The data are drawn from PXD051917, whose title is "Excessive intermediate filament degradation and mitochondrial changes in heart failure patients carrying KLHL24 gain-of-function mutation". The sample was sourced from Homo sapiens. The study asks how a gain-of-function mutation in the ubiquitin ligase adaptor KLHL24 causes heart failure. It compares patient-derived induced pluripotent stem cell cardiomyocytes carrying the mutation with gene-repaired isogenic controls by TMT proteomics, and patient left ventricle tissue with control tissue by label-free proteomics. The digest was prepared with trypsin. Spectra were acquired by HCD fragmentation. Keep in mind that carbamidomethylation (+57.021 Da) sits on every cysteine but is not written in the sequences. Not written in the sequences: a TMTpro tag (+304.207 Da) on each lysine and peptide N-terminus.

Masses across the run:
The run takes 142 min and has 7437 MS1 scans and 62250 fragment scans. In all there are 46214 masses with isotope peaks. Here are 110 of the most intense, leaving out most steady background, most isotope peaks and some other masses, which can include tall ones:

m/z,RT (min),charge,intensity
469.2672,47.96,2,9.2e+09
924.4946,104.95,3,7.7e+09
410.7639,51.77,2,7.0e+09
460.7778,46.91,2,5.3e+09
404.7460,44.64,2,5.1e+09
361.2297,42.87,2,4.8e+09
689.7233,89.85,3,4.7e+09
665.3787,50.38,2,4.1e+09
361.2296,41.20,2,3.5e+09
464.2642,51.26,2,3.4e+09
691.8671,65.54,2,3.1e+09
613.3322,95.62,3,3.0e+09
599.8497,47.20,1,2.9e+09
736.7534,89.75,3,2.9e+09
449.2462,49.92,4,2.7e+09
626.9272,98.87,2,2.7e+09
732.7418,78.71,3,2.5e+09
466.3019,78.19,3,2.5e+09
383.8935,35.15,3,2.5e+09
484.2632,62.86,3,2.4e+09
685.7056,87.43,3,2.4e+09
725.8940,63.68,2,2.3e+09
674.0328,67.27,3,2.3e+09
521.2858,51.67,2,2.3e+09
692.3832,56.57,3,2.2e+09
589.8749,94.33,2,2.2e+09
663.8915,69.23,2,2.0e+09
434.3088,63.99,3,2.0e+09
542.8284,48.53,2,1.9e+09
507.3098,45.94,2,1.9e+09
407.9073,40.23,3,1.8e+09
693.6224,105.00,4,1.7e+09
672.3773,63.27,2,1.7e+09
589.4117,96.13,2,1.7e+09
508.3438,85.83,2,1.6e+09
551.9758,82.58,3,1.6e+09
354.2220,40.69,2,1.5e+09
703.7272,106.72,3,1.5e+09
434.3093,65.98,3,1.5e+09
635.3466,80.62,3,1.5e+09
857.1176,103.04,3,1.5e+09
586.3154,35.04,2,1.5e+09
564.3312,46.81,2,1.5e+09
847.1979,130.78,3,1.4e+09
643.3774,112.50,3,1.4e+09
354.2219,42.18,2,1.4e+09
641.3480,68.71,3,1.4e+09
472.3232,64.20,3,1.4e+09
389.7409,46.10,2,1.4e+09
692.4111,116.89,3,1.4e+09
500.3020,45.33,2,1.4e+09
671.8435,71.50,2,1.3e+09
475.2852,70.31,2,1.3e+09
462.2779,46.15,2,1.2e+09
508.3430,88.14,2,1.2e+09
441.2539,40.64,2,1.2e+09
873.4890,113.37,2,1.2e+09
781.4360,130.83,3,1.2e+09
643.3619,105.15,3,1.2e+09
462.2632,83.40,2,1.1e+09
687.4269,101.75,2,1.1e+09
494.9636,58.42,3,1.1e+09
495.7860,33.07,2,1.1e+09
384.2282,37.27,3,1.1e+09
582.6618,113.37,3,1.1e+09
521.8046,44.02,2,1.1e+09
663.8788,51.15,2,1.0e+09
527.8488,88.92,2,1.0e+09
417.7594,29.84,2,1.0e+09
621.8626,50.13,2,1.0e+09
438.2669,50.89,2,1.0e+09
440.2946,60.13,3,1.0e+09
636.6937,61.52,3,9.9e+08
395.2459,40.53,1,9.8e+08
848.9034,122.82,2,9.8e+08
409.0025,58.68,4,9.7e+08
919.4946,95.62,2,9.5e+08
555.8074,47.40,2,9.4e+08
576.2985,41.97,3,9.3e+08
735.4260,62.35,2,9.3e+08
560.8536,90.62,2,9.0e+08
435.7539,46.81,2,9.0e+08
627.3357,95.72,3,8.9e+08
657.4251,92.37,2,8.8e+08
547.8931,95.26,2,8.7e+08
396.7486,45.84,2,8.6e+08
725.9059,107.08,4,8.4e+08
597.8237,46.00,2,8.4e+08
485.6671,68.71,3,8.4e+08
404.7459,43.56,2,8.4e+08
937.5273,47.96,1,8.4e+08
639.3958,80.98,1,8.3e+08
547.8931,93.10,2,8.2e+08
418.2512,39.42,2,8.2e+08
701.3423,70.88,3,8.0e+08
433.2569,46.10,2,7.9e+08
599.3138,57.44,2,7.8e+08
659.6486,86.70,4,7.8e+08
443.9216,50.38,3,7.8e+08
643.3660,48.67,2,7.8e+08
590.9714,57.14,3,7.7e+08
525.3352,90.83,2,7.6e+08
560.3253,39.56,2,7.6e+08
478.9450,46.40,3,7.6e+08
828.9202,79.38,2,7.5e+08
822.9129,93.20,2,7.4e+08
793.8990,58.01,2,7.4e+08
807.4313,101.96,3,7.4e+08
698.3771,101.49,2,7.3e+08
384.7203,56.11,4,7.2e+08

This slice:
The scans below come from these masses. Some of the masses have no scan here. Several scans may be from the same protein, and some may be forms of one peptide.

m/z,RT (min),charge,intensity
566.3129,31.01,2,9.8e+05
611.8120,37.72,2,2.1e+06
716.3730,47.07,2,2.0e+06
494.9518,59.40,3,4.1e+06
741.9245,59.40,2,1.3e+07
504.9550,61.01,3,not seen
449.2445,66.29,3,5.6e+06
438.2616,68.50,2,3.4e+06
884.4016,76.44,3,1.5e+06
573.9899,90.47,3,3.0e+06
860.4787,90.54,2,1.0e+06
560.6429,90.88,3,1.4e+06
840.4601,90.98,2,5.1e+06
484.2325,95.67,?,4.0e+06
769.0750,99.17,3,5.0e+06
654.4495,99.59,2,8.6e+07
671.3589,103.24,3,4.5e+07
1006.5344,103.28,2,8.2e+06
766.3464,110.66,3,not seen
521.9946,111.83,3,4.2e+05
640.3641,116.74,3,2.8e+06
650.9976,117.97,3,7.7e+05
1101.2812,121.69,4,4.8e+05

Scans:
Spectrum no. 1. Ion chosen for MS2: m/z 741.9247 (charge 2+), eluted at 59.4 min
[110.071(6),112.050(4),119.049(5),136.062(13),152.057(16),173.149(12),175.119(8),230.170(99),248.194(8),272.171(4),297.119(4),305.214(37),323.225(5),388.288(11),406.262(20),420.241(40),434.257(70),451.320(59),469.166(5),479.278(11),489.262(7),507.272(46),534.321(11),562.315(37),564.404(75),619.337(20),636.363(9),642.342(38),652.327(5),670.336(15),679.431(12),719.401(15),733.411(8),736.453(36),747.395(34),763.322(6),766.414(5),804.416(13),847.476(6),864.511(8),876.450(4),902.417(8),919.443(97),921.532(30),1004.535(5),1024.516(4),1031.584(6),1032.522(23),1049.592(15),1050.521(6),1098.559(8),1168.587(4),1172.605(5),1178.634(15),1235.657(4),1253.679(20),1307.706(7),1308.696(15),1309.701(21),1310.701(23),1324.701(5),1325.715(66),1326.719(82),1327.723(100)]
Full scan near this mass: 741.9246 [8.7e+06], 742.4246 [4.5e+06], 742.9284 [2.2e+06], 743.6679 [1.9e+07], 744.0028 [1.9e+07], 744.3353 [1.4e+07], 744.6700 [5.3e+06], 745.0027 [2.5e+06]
Proposed sequence: EQGQGDLK (prob. 0.99)
Matched peaks:
305.214 cleaved tag
406.262 a1
434.257 b1
451.320 y1
534.321 a2
562.315 b2
564.404 y2
619.337 b3
679.431 y3
719.401 a4
733.411 precursor-NH3^2
736.453 y4
747.395 b4
804.416 b5
847.476 y5-NH3
864.511 y5
902.417 b6-NH3
919.443 b6
921.532 y6
1004.535 a7
1031.584 y7-H2O
1032.522 b7
1049.592 y7

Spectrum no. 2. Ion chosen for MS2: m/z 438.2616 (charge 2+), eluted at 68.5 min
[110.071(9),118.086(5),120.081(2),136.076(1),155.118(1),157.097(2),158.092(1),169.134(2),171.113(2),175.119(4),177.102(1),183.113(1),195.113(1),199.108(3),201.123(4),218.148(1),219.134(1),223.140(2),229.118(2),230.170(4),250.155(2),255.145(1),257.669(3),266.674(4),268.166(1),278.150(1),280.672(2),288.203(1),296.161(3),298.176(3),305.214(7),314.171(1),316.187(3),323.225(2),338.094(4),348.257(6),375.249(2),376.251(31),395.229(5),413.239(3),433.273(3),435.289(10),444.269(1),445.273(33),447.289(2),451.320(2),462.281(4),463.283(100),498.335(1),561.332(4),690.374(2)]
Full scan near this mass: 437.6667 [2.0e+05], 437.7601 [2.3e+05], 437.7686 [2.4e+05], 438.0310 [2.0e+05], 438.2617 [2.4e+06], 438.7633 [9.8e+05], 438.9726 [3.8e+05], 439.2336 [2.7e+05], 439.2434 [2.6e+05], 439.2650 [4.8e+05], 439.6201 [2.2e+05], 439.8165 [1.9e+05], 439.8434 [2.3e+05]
Proposed sequence: none found

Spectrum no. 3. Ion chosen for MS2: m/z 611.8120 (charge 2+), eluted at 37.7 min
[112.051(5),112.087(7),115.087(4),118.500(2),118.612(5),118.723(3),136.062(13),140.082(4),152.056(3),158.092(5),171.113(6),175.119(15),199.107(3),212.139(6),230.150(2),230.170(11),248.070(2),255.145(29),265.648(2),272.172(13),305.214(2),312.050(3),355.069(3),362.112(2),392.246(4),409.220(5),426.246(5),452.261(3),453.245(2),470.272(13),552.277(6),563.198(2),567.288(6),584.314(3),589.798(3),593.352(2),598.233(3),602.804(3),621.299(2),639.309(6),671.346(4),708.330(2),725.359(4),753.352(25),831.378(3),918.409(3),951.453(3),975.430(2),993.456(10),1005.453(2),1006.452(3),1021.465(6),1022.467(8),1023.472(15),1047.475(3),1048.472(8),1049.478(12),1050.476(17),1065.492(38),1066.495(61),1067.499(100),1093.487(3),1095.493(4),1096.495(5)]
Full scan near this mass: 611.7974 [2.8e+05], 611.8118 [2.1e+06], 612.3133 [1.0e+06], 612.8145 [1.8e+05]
Proposed sequence: SCSNPTPR (prob. 0.99)
Matched peaks:
112.087 R-NH3 immonium
158.092 y1-NH3
175.119 y1
255.145 y2-NH3
272.172 y2
305.214 cleaved tag
362.112 int CSN
392.246 b1
452.261 y4-H2O
453.245 y4-NH3
470.272 y4
552.277 b2
567.288 y5-NH3
584.314 y5
602.804 precursor-H2O^2
621.299 b3-H2O
639.309 b3
671.346 y6
725.359 a4
753.352 b4
831.378 y7
951.453 b6

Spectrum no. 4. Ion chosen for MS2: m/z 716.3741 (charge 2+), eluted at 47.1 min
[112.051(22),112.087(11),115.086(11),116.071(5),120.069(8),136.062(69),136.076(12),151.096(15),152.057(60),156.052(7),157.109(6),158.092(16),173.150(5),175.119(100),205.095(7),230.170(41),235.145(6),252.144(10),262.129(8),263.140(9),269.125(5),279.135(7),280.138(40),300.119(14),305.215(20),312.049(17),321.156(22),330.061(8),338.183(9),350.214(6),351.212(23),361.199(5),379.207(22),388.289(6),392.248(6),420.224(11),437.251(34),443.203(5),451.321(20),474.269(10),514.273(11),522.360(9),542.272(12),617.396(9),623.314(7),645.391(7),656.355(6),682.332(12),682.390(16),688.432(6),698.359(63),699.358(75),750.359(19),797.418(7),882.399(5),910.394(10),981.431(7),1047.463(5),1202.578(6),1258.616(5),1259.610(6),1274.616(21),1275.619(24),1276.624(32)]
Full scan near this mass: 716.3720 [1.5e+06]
Proposed sequence: SNEDCAK (prob. 0.90)
Matched peaks:
305.215 cleaved tag
392.248 b1
451.321 y1
522.360 y2
682.390 y3
750.359 b4
797.418 y4
882.399 a5
910.394 b5
981.431 b6

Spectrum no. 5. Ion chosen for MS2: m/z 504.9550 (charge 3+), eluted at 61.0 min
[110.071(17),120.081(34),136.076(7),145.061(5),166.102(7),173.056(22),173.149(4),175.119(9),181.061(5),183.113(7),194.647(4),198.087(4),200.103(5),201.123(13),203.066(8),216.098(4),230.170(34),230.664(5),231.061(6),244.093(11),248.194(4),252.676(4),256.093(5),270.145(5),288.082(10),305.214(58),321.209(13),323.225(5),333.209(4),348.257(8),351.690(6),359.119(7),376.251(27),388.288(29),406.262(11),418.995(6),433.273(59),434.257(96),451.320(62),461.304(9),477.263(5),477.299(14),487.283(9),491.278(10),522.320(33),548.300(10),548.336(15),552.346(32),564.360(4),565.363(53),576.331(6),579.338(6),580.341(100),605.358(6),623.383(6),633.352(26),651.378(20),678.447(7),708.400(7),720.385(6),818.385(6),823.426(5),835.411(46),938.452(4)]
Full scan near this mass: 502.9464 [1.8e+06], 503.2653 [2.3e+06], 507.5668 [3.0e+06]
Proposed sequence: EAQSDLNK (prob. 0.99)
Matched peaks:
305.214 cleaved tag
406.262 a1
434.257 b1
451.320 y1
477.299 a2
487.283 b2-H2O
548.336 y2-NH3
565.363 y2
605.358 a3
633.352 b3
678.447 y3
720.385 b4
818.385 b5-NH3
835.411 b5

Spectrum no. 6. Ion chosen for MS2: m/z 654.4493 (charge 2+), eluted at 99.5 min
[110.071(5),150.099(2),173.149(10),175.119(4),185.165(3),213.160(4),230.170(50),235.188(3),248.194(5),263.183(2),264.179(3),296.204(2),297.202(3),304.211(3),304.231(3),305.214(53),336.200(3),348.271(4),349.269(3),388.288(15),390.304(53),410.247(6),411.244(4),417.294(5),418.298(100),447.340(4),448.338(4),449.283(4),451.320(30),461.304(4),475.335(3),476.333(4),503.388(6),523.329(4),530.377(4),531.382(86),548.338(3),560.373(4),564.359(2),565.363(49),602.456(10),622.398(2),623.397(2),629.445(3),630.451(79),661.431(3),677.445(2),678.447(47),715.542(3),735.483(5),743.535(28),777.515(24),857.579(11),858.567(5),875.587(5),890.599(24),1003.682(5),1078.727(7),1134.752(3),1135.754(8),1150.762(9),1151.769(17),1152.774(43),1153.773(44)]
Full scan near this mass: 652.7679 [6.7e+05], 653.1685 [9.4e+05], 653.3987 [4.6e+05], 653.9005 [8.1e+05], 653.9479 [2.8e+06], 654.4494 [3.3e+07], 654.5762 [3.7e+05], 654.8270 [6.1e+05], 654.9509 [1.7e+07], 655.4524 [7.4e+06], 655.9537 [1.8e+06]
Proposed sequence: unidentified

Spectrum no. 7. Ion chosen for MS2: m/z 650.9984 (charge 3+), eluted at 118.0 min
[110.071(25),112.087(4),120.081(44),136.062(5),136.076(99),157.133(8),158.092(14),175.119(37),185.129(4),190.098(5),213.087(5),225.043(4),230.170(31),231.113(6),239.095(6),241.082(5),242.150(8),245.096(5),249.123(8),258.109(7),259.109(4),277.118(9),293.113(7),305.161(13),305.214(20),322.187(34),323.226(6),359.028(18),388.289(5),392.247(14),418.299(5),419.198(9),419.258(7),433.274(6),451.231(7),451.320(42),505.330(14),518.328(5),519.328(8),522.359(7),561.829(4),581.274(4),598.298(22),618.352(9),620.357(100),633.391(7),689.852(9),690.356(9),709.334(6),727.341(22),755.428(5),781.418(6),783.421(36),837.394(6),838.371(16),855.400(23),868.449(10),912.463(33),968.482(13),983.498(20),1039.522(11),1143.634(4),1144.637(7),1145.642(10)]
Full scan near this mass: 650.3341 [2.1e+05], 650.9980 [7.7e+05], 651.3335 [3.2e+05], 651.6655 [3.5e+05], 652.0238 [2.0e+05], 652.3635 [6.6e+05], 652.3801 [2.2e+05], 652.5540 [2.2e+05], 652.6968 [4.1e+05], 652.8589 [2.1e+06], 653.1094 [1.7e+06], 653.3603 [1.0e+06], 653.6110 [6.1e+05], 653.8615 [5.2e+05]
Proposed sequence: SLDYEALQEFEFR (prob. 0.99)
Matched peaks:
112.087 R-NH3 immonium
120.081 F immonium
136.076 Y immonium
157.133 int AL-CO
158.092 y1-NH3
175.119 y1
185.129 int AL
242.150 int LQ
249.123 int EF-CO
258.109 int QE
259.109 int EF-H2O
277.118 int EF
293.113 int YE
305.161 y2-NH3
305.214 cleaved tag
322.187 y2
392.247 b1
419.198 y6-H2O^2
451.231 y3
505.330 b2
581.274 y4-NH3
598.298 y4
620.357 b3
709.334 y5-H2O
727.341 y5
755.428 a4
783.421 b4
837.394 y6-H2O
838.371 y6-NH3
855.400 y6
912.463 b5
968.482 y7
983.498 b6
1039.522 y8

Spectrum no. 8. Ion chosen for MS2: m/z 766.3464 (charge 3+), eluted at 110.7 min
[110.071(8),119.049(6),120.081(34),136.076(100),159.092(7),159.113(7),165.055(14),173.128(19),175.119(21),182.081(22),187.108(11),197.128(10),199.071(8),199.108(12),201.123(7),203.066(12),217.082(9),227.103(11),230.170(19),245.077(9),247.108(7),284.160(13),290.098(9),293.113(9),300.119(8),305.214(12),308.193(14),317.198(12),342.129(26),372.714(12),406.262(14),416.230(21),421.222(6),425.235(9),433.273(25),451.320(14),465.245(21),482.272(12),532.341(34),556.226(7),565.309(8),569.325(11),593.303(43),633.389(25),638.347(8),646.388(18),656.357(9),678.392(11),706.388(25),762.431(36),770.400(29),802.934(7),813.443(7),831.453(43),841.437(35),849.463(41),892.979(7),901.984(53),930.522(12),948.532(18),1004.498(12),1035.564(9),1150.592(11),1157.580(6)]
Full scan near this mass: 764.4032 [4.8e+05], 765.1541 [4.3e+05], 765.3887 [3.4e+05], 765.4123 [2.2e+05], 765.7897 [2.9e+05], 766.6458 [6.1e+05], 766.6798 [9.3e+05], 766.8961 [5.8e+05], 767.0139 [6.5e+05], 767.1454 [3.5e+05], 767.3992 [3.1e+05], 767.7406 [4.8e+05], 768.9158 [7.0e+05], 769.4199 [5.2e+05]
Proposed sequence: TYSNAYFTDLNNYDEY (prob. 0.90)
Matched peaks:
120.081 F immonium
136.076 Y immonium
182.081 y1
293.113 y2-H2O
305.214 cleaved tag
406.262 b1
569.325 b2
638.347 b3-H2O
656.357 b3
770.400 b4
813.443 a5
841.437 b5
1004.498 b6

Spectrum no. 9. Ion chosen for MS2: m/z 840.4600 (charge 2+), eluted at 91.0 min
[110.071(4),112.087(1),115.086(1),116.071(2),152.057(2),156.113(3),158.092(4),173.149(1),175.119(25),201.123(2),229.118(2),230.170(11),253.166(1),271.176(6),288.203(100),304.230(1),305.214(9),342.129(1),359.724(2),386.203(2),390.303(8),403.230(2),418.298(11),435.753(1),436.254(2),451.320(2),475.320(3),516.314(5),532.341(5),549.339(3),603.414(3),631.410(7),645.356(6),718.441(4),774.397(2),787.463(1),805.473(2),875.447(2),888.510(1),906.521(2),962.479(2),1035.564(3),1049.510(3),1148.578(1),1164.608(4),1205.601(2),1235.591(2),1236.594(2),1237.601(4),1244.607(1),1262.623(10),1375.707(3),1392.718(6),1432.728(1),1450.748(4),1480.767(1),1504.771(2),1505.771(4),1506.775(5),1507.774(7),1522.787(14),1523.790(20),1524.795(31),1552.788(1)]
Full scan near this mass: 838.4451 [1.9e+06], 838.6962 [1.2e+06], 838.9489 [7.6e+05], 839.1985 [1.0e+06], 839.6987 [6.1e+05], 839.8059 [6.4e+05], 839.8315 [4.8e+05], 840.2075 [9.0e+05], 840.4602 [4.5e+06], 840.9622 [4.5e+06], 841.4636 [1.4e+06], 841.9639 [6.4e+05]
Proposed sequence: LGGVSSTEELDIR (prob. 0.99)
Matched peaks:
112.087 R-NH3 immonium
158.092 y1-NH3
175.119 y1
201.123 int LD-CO
229.118 int LD
271.176 y2-NH3
288.203 y2
305.214 cleaved tag
386.203 y3-NH3
390.303 a1
403.230 y3
418.298 b1
475.320 b2
516.314 y4
532.341 b3
603.414 a4
631.410 b4
645.356 y5
718.441 b5
774.397 y6
787.463 b6-H2O
805.473 b6
875.447 y7
888.510 b7-H2O
906.521 b7
962.479 y8
1035.564 b8
1049.510 y9
1148.578 y10
1164.608 b9
1205.601 y11
1244.607 y12-H2O
1262.623 y12
1392.718 b11

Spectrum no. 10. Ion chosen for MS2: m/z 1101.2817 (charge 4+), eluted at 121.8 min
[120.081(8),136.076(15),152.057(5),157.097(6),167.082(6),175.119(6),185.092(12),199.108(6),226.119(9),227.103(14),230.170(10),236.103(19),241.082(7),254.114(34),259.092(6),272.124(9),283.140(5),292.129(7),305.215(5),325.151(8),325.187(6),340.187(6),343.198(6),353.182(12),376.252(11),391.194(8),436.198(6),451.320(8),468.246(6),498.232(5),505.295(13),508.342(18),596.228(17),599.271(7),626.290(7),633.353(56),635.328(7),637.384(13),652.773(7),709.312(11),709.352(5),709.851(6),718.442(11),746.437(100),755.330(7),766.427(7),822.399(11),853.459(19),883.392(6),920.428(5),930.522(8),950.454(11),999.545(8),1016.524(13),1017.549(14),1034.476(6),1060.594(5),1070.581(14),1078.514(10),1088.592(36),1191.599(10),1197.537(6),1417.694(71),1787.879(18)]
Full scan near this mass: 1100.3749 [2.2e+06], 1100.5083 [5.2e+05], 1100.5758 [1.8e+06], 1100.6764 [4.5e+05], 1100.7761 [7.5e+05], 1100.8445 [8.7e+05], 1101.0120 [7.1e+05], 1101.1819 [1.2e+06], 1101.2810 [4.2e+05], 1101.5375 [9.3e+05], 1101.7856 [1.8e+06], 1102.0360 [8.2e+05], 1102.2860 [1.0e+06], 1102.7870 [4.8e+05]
Proposed sequence: AEQLPSSAPQGSQQEQGEEESLPSSVPELQQLLCCTR (prob. 0.90)
Matched peaks:
157.097 int PS-CO
167.082 int PS-H2O
175.119 y1
185.092 int PS
199.108 int PE-CO
226.119 int PQ
227.103 int PE
241.082 int EE-H2O
254.114 int PSS-H2O
259.092 int EE
272.124 int PSS
283.140 int PQG
305.215 cleaved tag
340.187 int PEL
376.252 b1
436.198 y3
468.246 int EQLP
498.232 int PQGSQ
505.295 b2
596.228 y4
626.290 int PQGSQQ
633.353 b3
709.312 y5
709.352 y11^2
709.851 y11^2 M+1
718.442 a4
746.437 b4
822.399 y6
930.522 b6
950.454 y7
999.545 b7-H2O
1017.549 b7
1060.594 a8
1070.581 b8-H2O
1078.514 y8
1088.592 b8
1191.599 y9
1417.694 y11
1787.879 y15

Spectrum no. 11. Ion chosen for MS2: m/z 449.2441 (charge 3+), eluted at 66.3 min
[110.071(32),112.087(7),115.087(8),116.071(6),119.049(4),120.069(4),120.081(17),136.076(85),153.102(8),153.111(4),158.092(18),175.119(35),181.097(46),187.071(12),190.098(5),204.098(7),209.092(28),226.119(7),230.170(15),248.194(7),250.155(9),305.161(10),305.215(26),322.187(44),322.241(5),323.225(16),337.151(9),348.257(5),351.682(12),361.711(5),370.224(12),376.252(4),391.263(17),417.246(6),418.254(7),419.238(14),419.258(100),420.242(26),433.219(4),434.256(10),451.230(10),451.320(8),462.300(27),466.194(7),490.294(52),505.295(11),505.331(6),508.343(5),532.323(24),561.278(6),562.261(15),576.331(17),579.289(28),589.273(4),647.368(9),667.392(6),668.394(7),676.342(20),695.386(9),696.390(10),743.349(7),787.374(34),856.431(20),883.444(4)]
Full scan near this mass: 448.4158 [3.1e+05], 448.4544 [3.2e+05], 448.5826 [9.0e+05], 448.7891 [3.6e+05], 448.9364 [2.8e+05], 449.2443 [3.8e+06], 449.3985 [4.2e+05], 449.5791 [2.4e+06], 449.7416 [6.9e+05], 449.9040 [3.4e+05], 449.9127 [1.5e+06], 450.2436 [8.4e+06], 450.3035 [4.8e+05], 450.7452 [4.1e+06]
Proposed sequence: no peptide assigned

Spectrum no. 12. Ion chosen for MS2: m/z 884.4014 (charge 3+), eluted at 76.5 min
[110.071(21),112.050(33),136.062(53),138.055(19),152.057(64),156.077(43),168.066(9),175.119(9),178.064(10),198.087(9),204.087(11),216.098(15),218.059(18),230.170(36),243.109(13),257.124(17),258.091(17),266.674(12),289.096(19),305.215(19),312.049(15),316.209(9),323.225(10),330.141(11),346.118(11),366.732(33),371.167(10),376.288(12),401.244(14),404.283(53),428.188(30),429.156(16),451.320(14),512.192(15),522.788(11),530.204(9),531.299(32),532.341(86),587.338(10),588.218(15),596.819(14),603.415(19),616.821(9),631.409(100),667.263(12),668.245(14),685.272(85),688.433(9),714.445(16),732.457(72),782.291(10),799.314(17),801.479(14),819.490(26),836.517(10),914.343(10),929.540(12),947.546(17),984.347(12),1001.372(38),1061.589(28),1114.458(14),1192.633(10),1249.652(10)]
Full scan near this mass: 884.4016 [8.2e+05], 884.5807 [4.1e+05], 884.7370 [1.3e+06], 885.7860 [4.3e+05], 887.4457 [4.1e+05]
Proposed sequence: VQVTSQNMGCQISDNPCGNTH (prob. 0.99)
Matched peaks:
110.071 H immonium
156.077 y1
198.087 int SQ-H2O
216.098 int SQ
218.059 int GC
243.109 int QN
257.124 y2
258.091 int PC
289.096 int CQ
305.215 cleaved tag
330.141 int SQN
346.118 int GCQ
371.167 y3
376.288 a1
404.283 b1
428.188 y4
429.156 int NPCG
530.204 int PCGNT
532.341 b2
588.218 y5
603.415 a3
631.409 b3
667.263 y6-H2O
668.245 y6-NH3
685.272 y6
714.445 b4-H2O
732.457 b4
782.291 y7-NH3
799.314 y7
801.479 b5-H2O
819.490 b5
914.343 y8
929.540 b6-H2O
947.546 b6
984.347 y9-NH3
1001.372 y9
1061.589 b7
1114.458 y10
1192.633 b8
1249.652 b9

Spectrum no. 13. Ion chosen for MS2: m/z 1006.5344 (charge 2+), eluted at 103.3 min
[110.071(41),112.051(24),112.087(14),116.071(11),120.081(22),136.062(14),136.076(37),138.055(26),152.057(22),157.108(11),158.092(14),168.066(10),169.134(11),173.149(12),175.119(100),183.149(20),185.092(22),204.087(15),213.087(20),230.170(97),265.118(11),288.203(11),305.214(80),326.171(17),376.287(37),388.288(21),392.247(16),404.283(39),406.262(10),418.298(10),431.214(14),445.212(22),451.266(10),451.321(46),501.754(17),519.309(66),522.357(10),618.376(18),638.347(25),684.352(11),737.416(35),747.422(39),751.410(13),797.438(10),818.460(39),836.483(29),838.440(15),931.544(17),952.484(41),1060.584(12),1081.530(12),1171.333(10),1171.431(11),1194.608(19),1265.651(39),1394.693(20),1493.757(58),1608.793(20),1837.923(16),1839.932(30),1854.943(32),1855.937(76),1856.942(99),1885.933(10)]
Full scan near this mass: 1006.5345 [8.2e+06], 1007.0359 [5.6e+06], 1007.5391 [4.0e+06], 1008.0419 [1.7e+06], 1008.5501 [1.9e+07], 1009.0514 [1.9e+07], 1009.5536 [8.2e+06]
Proposed sequence: VDVEALENSAGATYIR (prob. 0.99)
Matched peaks:
112.087 R-NH3 immonium
136.076 Y immonium
157.108 y1-H2O
158.092 y1-NH3
175.119 y1
265.118 int TY
288.203 y2
305.214 cleaved tag
376.287 a1
404.283 b1
451.266 y3
519.309 b2
618.376 b3
747.422 b4
751.410 y7
818.460 b5
838.440 y8
931.544 b6
952.484 y9
1060.584 b7
1081.530 y10
1194.608 y11
1265.651 y12
1394.693 y13
1493.757 y14
1608.793 y15

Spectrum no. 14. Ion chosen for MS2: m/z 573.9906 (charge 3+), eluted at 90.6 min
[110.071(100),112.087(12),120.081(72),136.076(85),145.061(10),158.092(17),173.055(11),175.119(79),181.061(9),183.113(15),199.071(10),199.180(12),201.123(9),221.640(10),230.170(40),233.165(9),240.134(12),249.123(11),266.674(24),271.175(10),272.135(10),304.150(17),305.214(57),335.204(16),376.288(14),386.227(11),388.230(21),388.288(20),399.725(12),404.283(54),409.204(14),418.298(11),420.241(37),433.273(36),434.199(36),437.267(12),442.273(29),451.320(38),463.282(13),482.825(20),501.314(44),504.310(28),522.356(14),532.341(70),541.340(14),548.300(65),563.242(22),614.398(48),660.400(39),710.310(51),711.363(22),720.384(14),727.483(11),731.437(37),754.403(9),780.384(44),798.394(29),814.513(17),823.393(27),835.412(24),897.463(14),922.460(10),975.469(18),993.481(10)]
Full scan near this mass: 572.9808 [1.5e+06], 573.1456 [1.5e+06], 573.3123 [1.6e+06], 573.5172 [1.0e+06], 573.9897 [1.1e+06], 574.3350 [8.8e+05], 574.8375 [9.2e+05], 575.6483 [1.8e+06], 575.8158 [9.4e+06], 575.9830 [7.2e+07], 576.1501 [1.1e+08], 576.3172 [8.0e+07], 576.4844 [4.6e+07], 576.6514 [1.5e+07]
Proposed sequence: QATDDASLLIVNR (prob. 0.99)
Matched peaks:
112.087 R-NH3 immonium
158.092 y1-NH3
175.119 y1
272.135 y2-NH3
305.214 cleaved tag
388.230 y3
433.273 b1
501.314 y4
504.310 b2
614.398 y5
720.384 b4
727.483 y6
814.513 y7
835.412 b5
975.469 b7-H2O
993.481 b7
Looks chimeric with: DQYSVIFESGDR [z=3] - y4 434.199, b2 548.300, y5 563.242, y6 710.310, b3 711.363, b4 798.394, y7 823.393, b5 897.463, y8 922.460

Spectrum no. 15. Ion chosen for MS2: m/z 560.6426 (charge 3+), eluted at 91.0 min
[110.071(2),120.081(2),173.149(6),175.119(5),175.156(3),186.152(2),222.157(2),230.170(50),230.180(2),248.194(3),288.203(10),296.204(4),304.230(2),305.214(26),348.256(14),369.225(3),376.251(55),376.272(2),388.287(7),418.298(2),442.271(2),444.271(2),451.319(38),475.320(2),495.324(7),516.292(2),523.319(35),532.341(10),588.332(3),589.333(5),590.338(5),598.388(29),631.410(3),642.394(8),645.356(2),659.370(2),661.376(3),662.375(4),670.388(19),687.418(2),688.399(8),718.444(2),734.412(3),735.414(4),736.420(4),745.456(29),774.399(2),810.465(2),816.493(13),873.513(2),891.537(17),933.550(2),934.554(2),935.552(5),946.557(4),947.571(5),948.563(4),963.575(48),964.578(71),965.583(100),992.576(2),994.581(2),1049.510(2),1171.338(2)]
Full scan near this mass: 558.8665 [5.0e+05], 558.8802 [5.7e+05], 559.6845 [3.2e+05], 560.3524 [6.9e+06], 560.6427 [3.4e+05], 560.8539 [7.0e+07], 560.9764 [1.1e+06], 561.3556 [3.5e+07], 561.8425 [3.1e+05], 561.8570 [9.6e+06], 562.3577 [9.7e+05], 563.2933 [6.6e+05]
The same neutral mass as scan 9, at another charge and at about the same time. The peaks in common include scan 9's b3, b4, b5, y1, y2, y5, y6 and y9.
Proposed sequence: LGGVSSTEELDIR (prob. 0.90)
Matched peaks:
175.119 y1
288.203 y2
305.214 cleaved tag
418.298 b1
475.320 b2
532.341 b3
631.410 b4
645.356 y5
718.444 b5
774.399 y6
1049.510 y9

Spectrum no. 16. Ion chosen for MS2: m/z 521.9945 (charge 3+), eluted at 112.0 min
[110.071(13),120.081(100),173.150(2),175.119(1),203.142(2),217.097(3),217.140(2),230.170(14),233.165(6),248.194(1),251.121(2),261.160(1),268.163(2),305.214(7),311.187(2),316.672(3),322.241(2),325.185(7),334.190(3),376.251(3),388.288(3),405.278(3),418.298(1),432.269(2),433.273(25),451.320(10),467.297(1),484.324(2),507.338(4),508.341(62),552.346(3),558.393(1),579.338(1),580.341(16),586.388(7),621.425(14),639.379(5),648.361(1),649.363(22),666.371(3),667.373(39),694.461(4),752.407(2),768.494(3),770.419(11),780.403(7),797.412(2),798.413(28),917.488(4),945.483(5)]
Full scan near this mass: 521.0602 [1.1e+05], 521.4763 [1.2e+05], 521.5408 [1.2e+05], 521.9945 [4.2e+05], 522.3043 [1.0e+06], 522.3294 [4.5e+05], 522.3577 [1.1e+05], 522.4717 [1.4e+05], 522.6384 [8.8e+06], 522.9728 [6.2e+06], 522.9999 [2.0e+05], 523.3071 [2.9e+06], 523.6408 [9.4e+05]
Proposed sequence: APLHFPIPVIR (prob. 0.90)
Matched peaks:
110.071 H immonium
120.081 F immonium
175.119 y1
305.214 cleaved tag
376.251 b1
467.297 y4-NH3
484.324 y4
558.393 a3
586.388 b3
694.461 y6
Looks chimeric with: QFSMFLGK [z=3] - y1 451.320, y2 508.341, b2 580.341, y3 621.425, b3 667.373, y4 768.494, b4 798.413, b5 945.483

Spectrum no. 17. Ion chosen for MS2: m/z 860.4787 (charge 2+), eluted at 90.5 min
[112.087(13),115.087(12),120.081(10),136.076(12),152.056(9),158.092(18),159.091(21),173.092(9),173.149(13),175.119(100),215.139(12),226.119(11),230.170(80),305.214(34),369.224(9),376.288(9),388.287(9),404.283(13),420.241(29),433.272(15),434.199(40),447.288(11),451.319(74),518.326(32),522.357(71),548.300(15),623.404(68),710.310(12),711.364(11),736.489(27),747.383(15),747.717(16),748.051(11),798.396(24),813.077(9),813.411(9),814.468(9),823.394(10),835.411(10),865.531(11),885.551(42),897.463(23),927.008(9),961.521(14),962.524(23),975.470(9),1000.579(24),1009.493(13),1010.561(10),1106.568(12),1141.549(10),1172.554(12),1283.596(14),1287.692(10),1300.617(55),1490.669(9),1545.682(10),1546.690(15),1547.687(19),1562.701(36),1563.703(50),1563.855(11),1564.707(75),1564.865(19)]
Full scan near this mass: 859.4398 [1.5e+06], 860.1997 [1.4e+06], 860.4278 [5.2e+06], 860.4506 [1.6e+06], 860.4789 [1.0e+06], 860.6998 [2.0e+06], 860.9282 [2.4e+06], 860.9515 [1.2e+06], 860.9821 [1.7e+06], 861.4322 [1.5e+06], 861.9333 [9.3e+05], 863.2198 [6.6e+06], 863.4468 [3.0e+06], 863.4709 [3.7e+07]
The same neutral mass as scan 14, at another charge and at about the same time. The peaks in common include that scan's b1, b5 and y1.
Proposed sequence: QATDDASLLIVNR (prob. 0.90)
Matched peaks:
112.087 R-NH3 immonium
158.092 y1-NH3
175.119 y1
305.214 cleaved tag
433.272 b1
835.411 b5
885.551 y8
975.470 b7-H2O
1000.579 y9
1106.568 b8
1287.692 y12
Looks chimeric with: DQYSVIFESGDR [z=2] - y4 434.199, b2 548.300, y6 710.310, b3 711.364, b4 798.396, y7 823.394, b5 897.463, y9 1009.493, y10 1172.554, y11 1300.617

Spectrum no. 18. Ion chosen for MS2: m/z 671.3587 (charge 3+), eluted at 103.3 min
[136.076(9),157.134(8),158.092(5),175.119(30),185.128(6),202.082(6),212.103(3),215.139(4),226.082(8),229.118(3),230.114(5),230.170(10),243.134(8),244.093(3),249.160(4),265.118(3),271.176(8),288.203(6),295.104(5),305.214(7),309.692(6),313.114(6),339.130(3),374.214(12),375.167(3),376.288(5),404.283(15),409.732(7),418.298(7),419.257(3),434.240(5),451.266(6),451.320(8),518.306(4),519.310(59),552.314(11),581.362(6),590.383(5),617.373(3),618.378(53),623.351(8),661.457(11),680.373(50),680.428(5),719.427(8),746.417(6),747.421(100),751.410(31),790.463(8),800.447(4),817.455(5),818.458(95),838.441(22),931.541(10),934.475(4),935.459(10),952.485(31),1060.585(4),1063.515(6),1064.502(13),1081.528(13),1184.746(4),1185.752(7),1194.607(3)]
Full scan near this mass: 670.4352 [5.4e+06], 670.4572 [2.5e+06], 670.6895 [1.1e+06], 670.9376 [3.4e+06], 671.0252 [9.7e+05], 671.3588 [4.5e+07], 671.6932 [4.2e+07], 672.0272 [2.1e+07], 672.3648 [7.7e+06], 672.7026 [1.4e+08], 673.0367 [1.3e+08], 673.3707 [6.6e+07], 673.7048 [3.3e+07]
Same neutral mass as scan 13, at another charge and at about the same time. The peaks in common include that scan's y1, y2, y3, y7, y8, y9, y10 and y11.
Proposed sequence: VDVEALENSAGATYIR (prob. 0.99)
Matched peaks:
136.076 Y immonium
157.134 int AL-CO
158.092 y1-NH3
175.119 y1
185.128 int AL
202.082 int NS
212.103 int GAT-H2O
215.139 int LE-CO
226.082 int EN-H2O
229.118 int VE
230.114 int GAT
243.134 int LE
244.093 int EN
265.118 int TY
271.176 y2-NH3
288.203 y2
305.214 cleaved tag
376.288 a1
404.283 b1
434.240 y3-NH3
451.266 y3
519.310 b2
552.314 y4
590.383 a3
618.378 b3
623.351 y5
680.373 y6
719.427 a4
747.421 b4
751.410 y7
790.463 a5
800.447 b5-H2O
818.458 b5
838.441 y8
931.541 b6
934.475 y9-H2O
935.459 y9-NH3
952.485 y9
1060.585 b7
1063.515 y10-H2O
1064.502 y10-NH3
1081.528 y10
1194.607 y11

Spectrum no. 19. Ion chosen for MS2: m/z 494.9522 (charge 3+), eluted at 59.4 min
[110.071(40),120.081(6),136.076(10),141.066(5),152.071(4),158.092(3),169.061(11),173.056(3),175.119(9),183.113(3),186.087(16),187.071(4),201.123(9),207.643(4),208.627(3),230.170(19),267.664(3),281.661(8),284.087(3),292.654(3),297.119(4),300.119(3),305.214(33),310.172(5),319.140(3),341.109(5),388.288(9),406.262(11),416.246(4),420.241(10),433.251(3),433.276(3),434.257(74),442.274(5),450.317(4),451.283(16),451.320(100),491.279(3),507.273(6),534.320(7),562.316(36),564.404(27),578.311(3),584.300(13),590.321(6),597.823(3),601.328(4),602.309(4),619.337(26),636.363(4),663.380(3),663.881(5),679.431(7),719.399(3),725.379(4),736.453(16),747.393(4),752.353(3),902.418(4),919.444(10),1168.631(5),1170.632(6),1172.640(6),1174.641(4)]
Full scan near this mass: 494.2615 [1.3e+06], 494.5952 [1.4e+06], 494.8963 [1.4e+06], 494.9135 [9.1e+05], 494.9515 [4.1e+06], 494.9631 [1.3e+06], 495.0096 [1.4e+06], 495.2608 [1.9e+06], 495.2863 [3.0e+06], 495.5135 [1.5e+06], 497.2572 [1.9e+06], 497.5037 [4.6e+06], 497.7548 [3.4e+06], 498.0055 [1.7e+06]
Same neutral mass as scan 1, at another charge and at about the same time. The peaks in common include that scan's b2, b3, b4, b6, y1, y2, y3 and y4.
Proposed sequence: EQGQGDLK (prob. 0.99)
Matched peaks:
158.092 int QG-CO
173.056 int GD
186.087 int QG
305.214 cleaved tag
406.262 a1
434.257 b1
451.320 y1
534.320 a2
562.316 b2
564.404 y2
601.328 b3-H2O
602.309 b3-NH3
619.337 b3
679.431 y3
719.399 a4
736.453 y4
747.393 b4
902.418 b6-NH3
919.444 b6

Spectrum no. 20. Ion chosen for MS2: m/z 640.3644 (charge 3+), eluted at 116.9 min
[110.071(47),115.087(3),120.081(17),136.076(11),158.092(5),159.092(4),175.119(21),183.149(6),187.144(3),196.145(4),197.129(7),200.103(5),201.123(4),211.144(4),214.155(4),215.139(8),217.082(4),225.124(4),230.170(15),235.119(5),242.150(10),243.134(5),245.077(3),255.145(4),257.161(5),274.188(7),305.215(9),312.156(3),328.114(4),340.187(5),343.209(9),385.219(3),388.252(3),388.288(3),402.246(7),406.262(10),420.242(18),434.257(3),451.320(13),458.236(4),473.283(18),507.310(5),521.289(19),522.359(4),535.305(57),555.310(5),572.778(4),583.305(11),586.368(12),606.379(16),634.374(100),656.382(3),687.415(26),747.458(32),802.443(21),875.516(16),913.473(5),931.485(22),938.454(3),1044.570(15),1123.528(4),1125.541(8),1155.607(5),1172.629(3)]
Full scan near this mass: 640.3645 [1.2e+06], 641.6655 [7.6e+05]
Proposed sequence: TEVIQLEDTLAQVR (prob. 0.99)
Matched peaks:
158.092 y1-NH3
175.119 y1
187.144 int TL-CO
197.129 int TL-H2O
200.103 int AQ
214.155 int IQ-CO
215.139 int TL
217.082 int DT
225.124 int LE-H2O
242.150 int IQ
243.134 int LE
245.077 int ED
257.161 y2-NH3
274.188 y2
305.215 cleaved tag
385.219 y3-NH3
402.246 y3
406.262 b1
473.283 y4
507.310 a2
535.305 b2
586.368 y5
606.379 a3
634.374 b3
687.415 y6
747.458 b4
802.443 y7
875.516 b5
913.473 y8-H2O
931.485 y8
1044.570 y9
1155.607 y10-NH3
1172.629 y10

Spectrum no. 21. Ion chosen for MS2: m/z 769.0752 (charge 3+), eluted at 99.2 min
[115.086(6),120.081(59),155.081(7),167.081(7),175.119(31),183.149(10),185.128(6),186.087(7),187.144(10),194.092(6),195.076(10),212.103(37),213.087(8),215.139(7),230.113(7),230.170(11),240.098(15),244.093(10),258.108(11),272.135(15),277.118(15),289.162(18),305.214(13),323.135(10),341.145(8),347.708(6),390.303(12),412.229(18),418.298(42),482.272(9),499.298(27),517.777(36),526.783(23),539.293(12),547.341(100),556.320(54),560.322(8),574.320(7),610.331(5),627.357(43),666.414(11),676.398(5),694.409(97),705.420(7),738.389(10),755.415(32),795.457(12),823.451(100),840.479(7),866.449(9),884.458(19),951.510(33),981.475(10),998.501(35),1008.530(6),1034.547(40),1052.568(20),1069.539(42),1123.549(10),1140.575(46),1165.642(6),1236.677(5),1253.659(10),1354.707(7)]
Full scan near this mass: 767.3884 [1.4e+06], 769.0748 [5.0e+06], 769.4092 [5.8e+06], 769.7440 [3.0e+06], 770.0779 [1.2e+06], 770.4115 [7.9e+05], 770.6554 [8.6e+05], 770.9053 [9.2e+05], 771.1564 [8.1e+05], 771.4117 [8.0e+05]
Proposed sequence: IEFEQTLAANEQAGPINR (prob. 0.99)
Matched peaks:
120.081 F immonium
155.081 int GP
175.119 y1
185.128 int LA
186.087 int AN
187.144 int TL-CO
212.103 int QT-H2O
215.139 int TL
230.113 int QT
240.098 int EQ-H2O
244.093 int NE
258.108 int EQ
272.135 y2-NH3
277.118 int EF
289.162 y2
305.214 cleaved tag
390.303 a1
418.298 b1
482.272 y4-NH3
499.298 y4
539.293 y5-NH3
547.341 b2
556.320 y5
610.331 y6-NH3
627.357 y6
666.414 a3
676.398 b3-H2O
694.409 b3
738.389 y7-NH3
755.415 y7
795.457 a4
823.451 b4
866.449 y8-H2O
884.458 y8
951.510 b5
981.475 y9-NH3
998.501 y9
1034.547 b6-H2O
1069.539 y10
1123.549 y11-NH3
1140.575 y11
1165.642 b7
1236.677 b8
1253.659 y12
1354.707 y13

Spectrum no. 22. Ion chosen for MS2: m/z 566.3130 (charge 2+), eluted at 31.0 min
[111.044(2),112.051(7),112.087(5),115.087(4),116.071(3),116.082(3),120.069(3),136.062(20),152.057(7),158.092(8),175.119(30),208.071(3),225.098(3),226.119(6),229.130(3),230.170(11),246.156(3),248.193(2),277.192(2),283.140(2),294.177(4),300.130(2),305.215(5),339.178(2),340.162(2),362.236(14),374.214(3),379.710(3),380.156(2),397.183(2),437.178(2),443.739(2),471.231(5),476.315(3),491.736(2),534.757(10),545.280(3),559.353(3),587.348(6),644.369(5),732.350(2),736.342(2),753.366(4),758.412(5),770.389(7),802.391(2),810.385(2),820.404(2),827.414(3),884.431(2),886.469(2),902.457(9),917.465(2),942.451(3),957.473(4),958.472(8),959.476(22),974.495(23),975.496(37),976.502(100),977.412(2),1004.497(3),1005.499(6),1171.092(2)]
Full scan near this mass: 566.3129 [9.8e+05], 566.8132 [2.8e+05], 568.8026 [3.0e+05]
Proposed sequence: GPQGNQAR (prob. 0.99)
Matched peaks:
112.087 R-NH3 immonium
158.092 y1-NH3
175.119 y1
229.130 y2-NH3
246.156 y2
283.140 int PQG
300.130 int QGN
305.215 cleaved tag
362.236 b1
374.214 y3
397.183 int PQGN
471.231 y4-NH3
545.280 y5
559.353 a3
587.348 b3
644.369 b4
753.366 y7-NH3
758.412 b5
770.389 y7
886.469 b6

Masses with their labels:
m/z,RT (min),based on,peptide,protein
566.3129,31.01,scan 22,GPQGNQAR,ATG2B
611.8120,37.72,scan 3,SCSNPTPR,SEMA5A
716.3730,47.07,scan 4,SNEDCAK,RABEP2
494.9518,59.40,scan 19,EQGQGDLK,SRP72
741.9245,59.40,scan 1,EQGQGDLK,SRP72
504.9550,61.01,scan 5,EAQSDLNK,RNF20
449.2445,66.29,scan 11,unknown,-
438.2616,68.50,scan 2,unknown,-
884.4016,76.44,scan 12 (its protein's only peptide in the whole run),VQVTSQNMGCQISDNPCGNTH,SGCB (rests on one peptide)
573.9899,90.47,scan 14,QATDDASLLIVNR,RNF20
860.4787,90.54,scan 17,QATDDASLLIVNR,RNF20
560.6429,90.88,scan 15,LGGVSSTEELDIR,RNF20
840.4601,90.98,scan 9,LGGVSSTEELDIR,RNF20
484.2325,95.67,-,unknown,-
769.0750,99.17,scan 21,IEFEQTLAANEQAGPINR,RNF20
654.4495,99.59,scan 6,unknown,-
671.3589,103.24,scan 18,VDVEALENSAGATYIR,SRP72
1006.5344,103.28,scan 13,VDVEALENSAGATYIR,SRP72
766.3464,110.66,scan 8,TYSNAYFTDLNNYDEY,SEMA5A
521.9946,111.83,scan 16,APLHFPIPVIR,ATG2B
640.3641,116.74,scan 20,TEVIQLEDTLAQVR,RNF20 (or a close relative)
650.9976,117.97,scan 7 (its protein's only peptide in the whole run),SLDYEALQEFEFR,PCDHB14 (rests on one peptide)
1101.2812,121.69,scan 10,AEQLPSSAPQGSQQEQGEEESLPSSVPELQQLLCCTR,RABEP2

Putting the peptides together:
- Scans 1, 13, 18 and 19: 2 peptides of Signal recognition particle subunit SRP72 (SRP72, O76094). These scans cover residues 516-531 and 545-552 of its 671 residues.
- Scans 3 and 8: 2 peptides of Semaphorin-5A (SEMA5A, Q13591). These scans cover residues 621-628 and 1059-1074 of its 1074 residues.
- Scans 4 and 10: 2 peptides of Rab GTPase-binding effector protein 2 (RABEP2, Q9H5N1). These scans cover residues 323-329 and 389-425 of its 569 residues.
- Scans 5, 9, 14, 15, 17, 20 and 21: 5 peptides of E3 ubiquitin-protein ligase BRE1A (RNF20, Q5VTR2). These scans cover residues 37-49, 83-95, 436-449, 457-474 and 503-510 of its 975 residues. 1 of the peptides could also come from a close relative.
- Scans 16 and 22: 2 peptides of Autophagy-related protein 2 homolog B (ATG2B, Q96BY7). These scans cover residues 656-663 and 1537-1547 of its 2078 residues.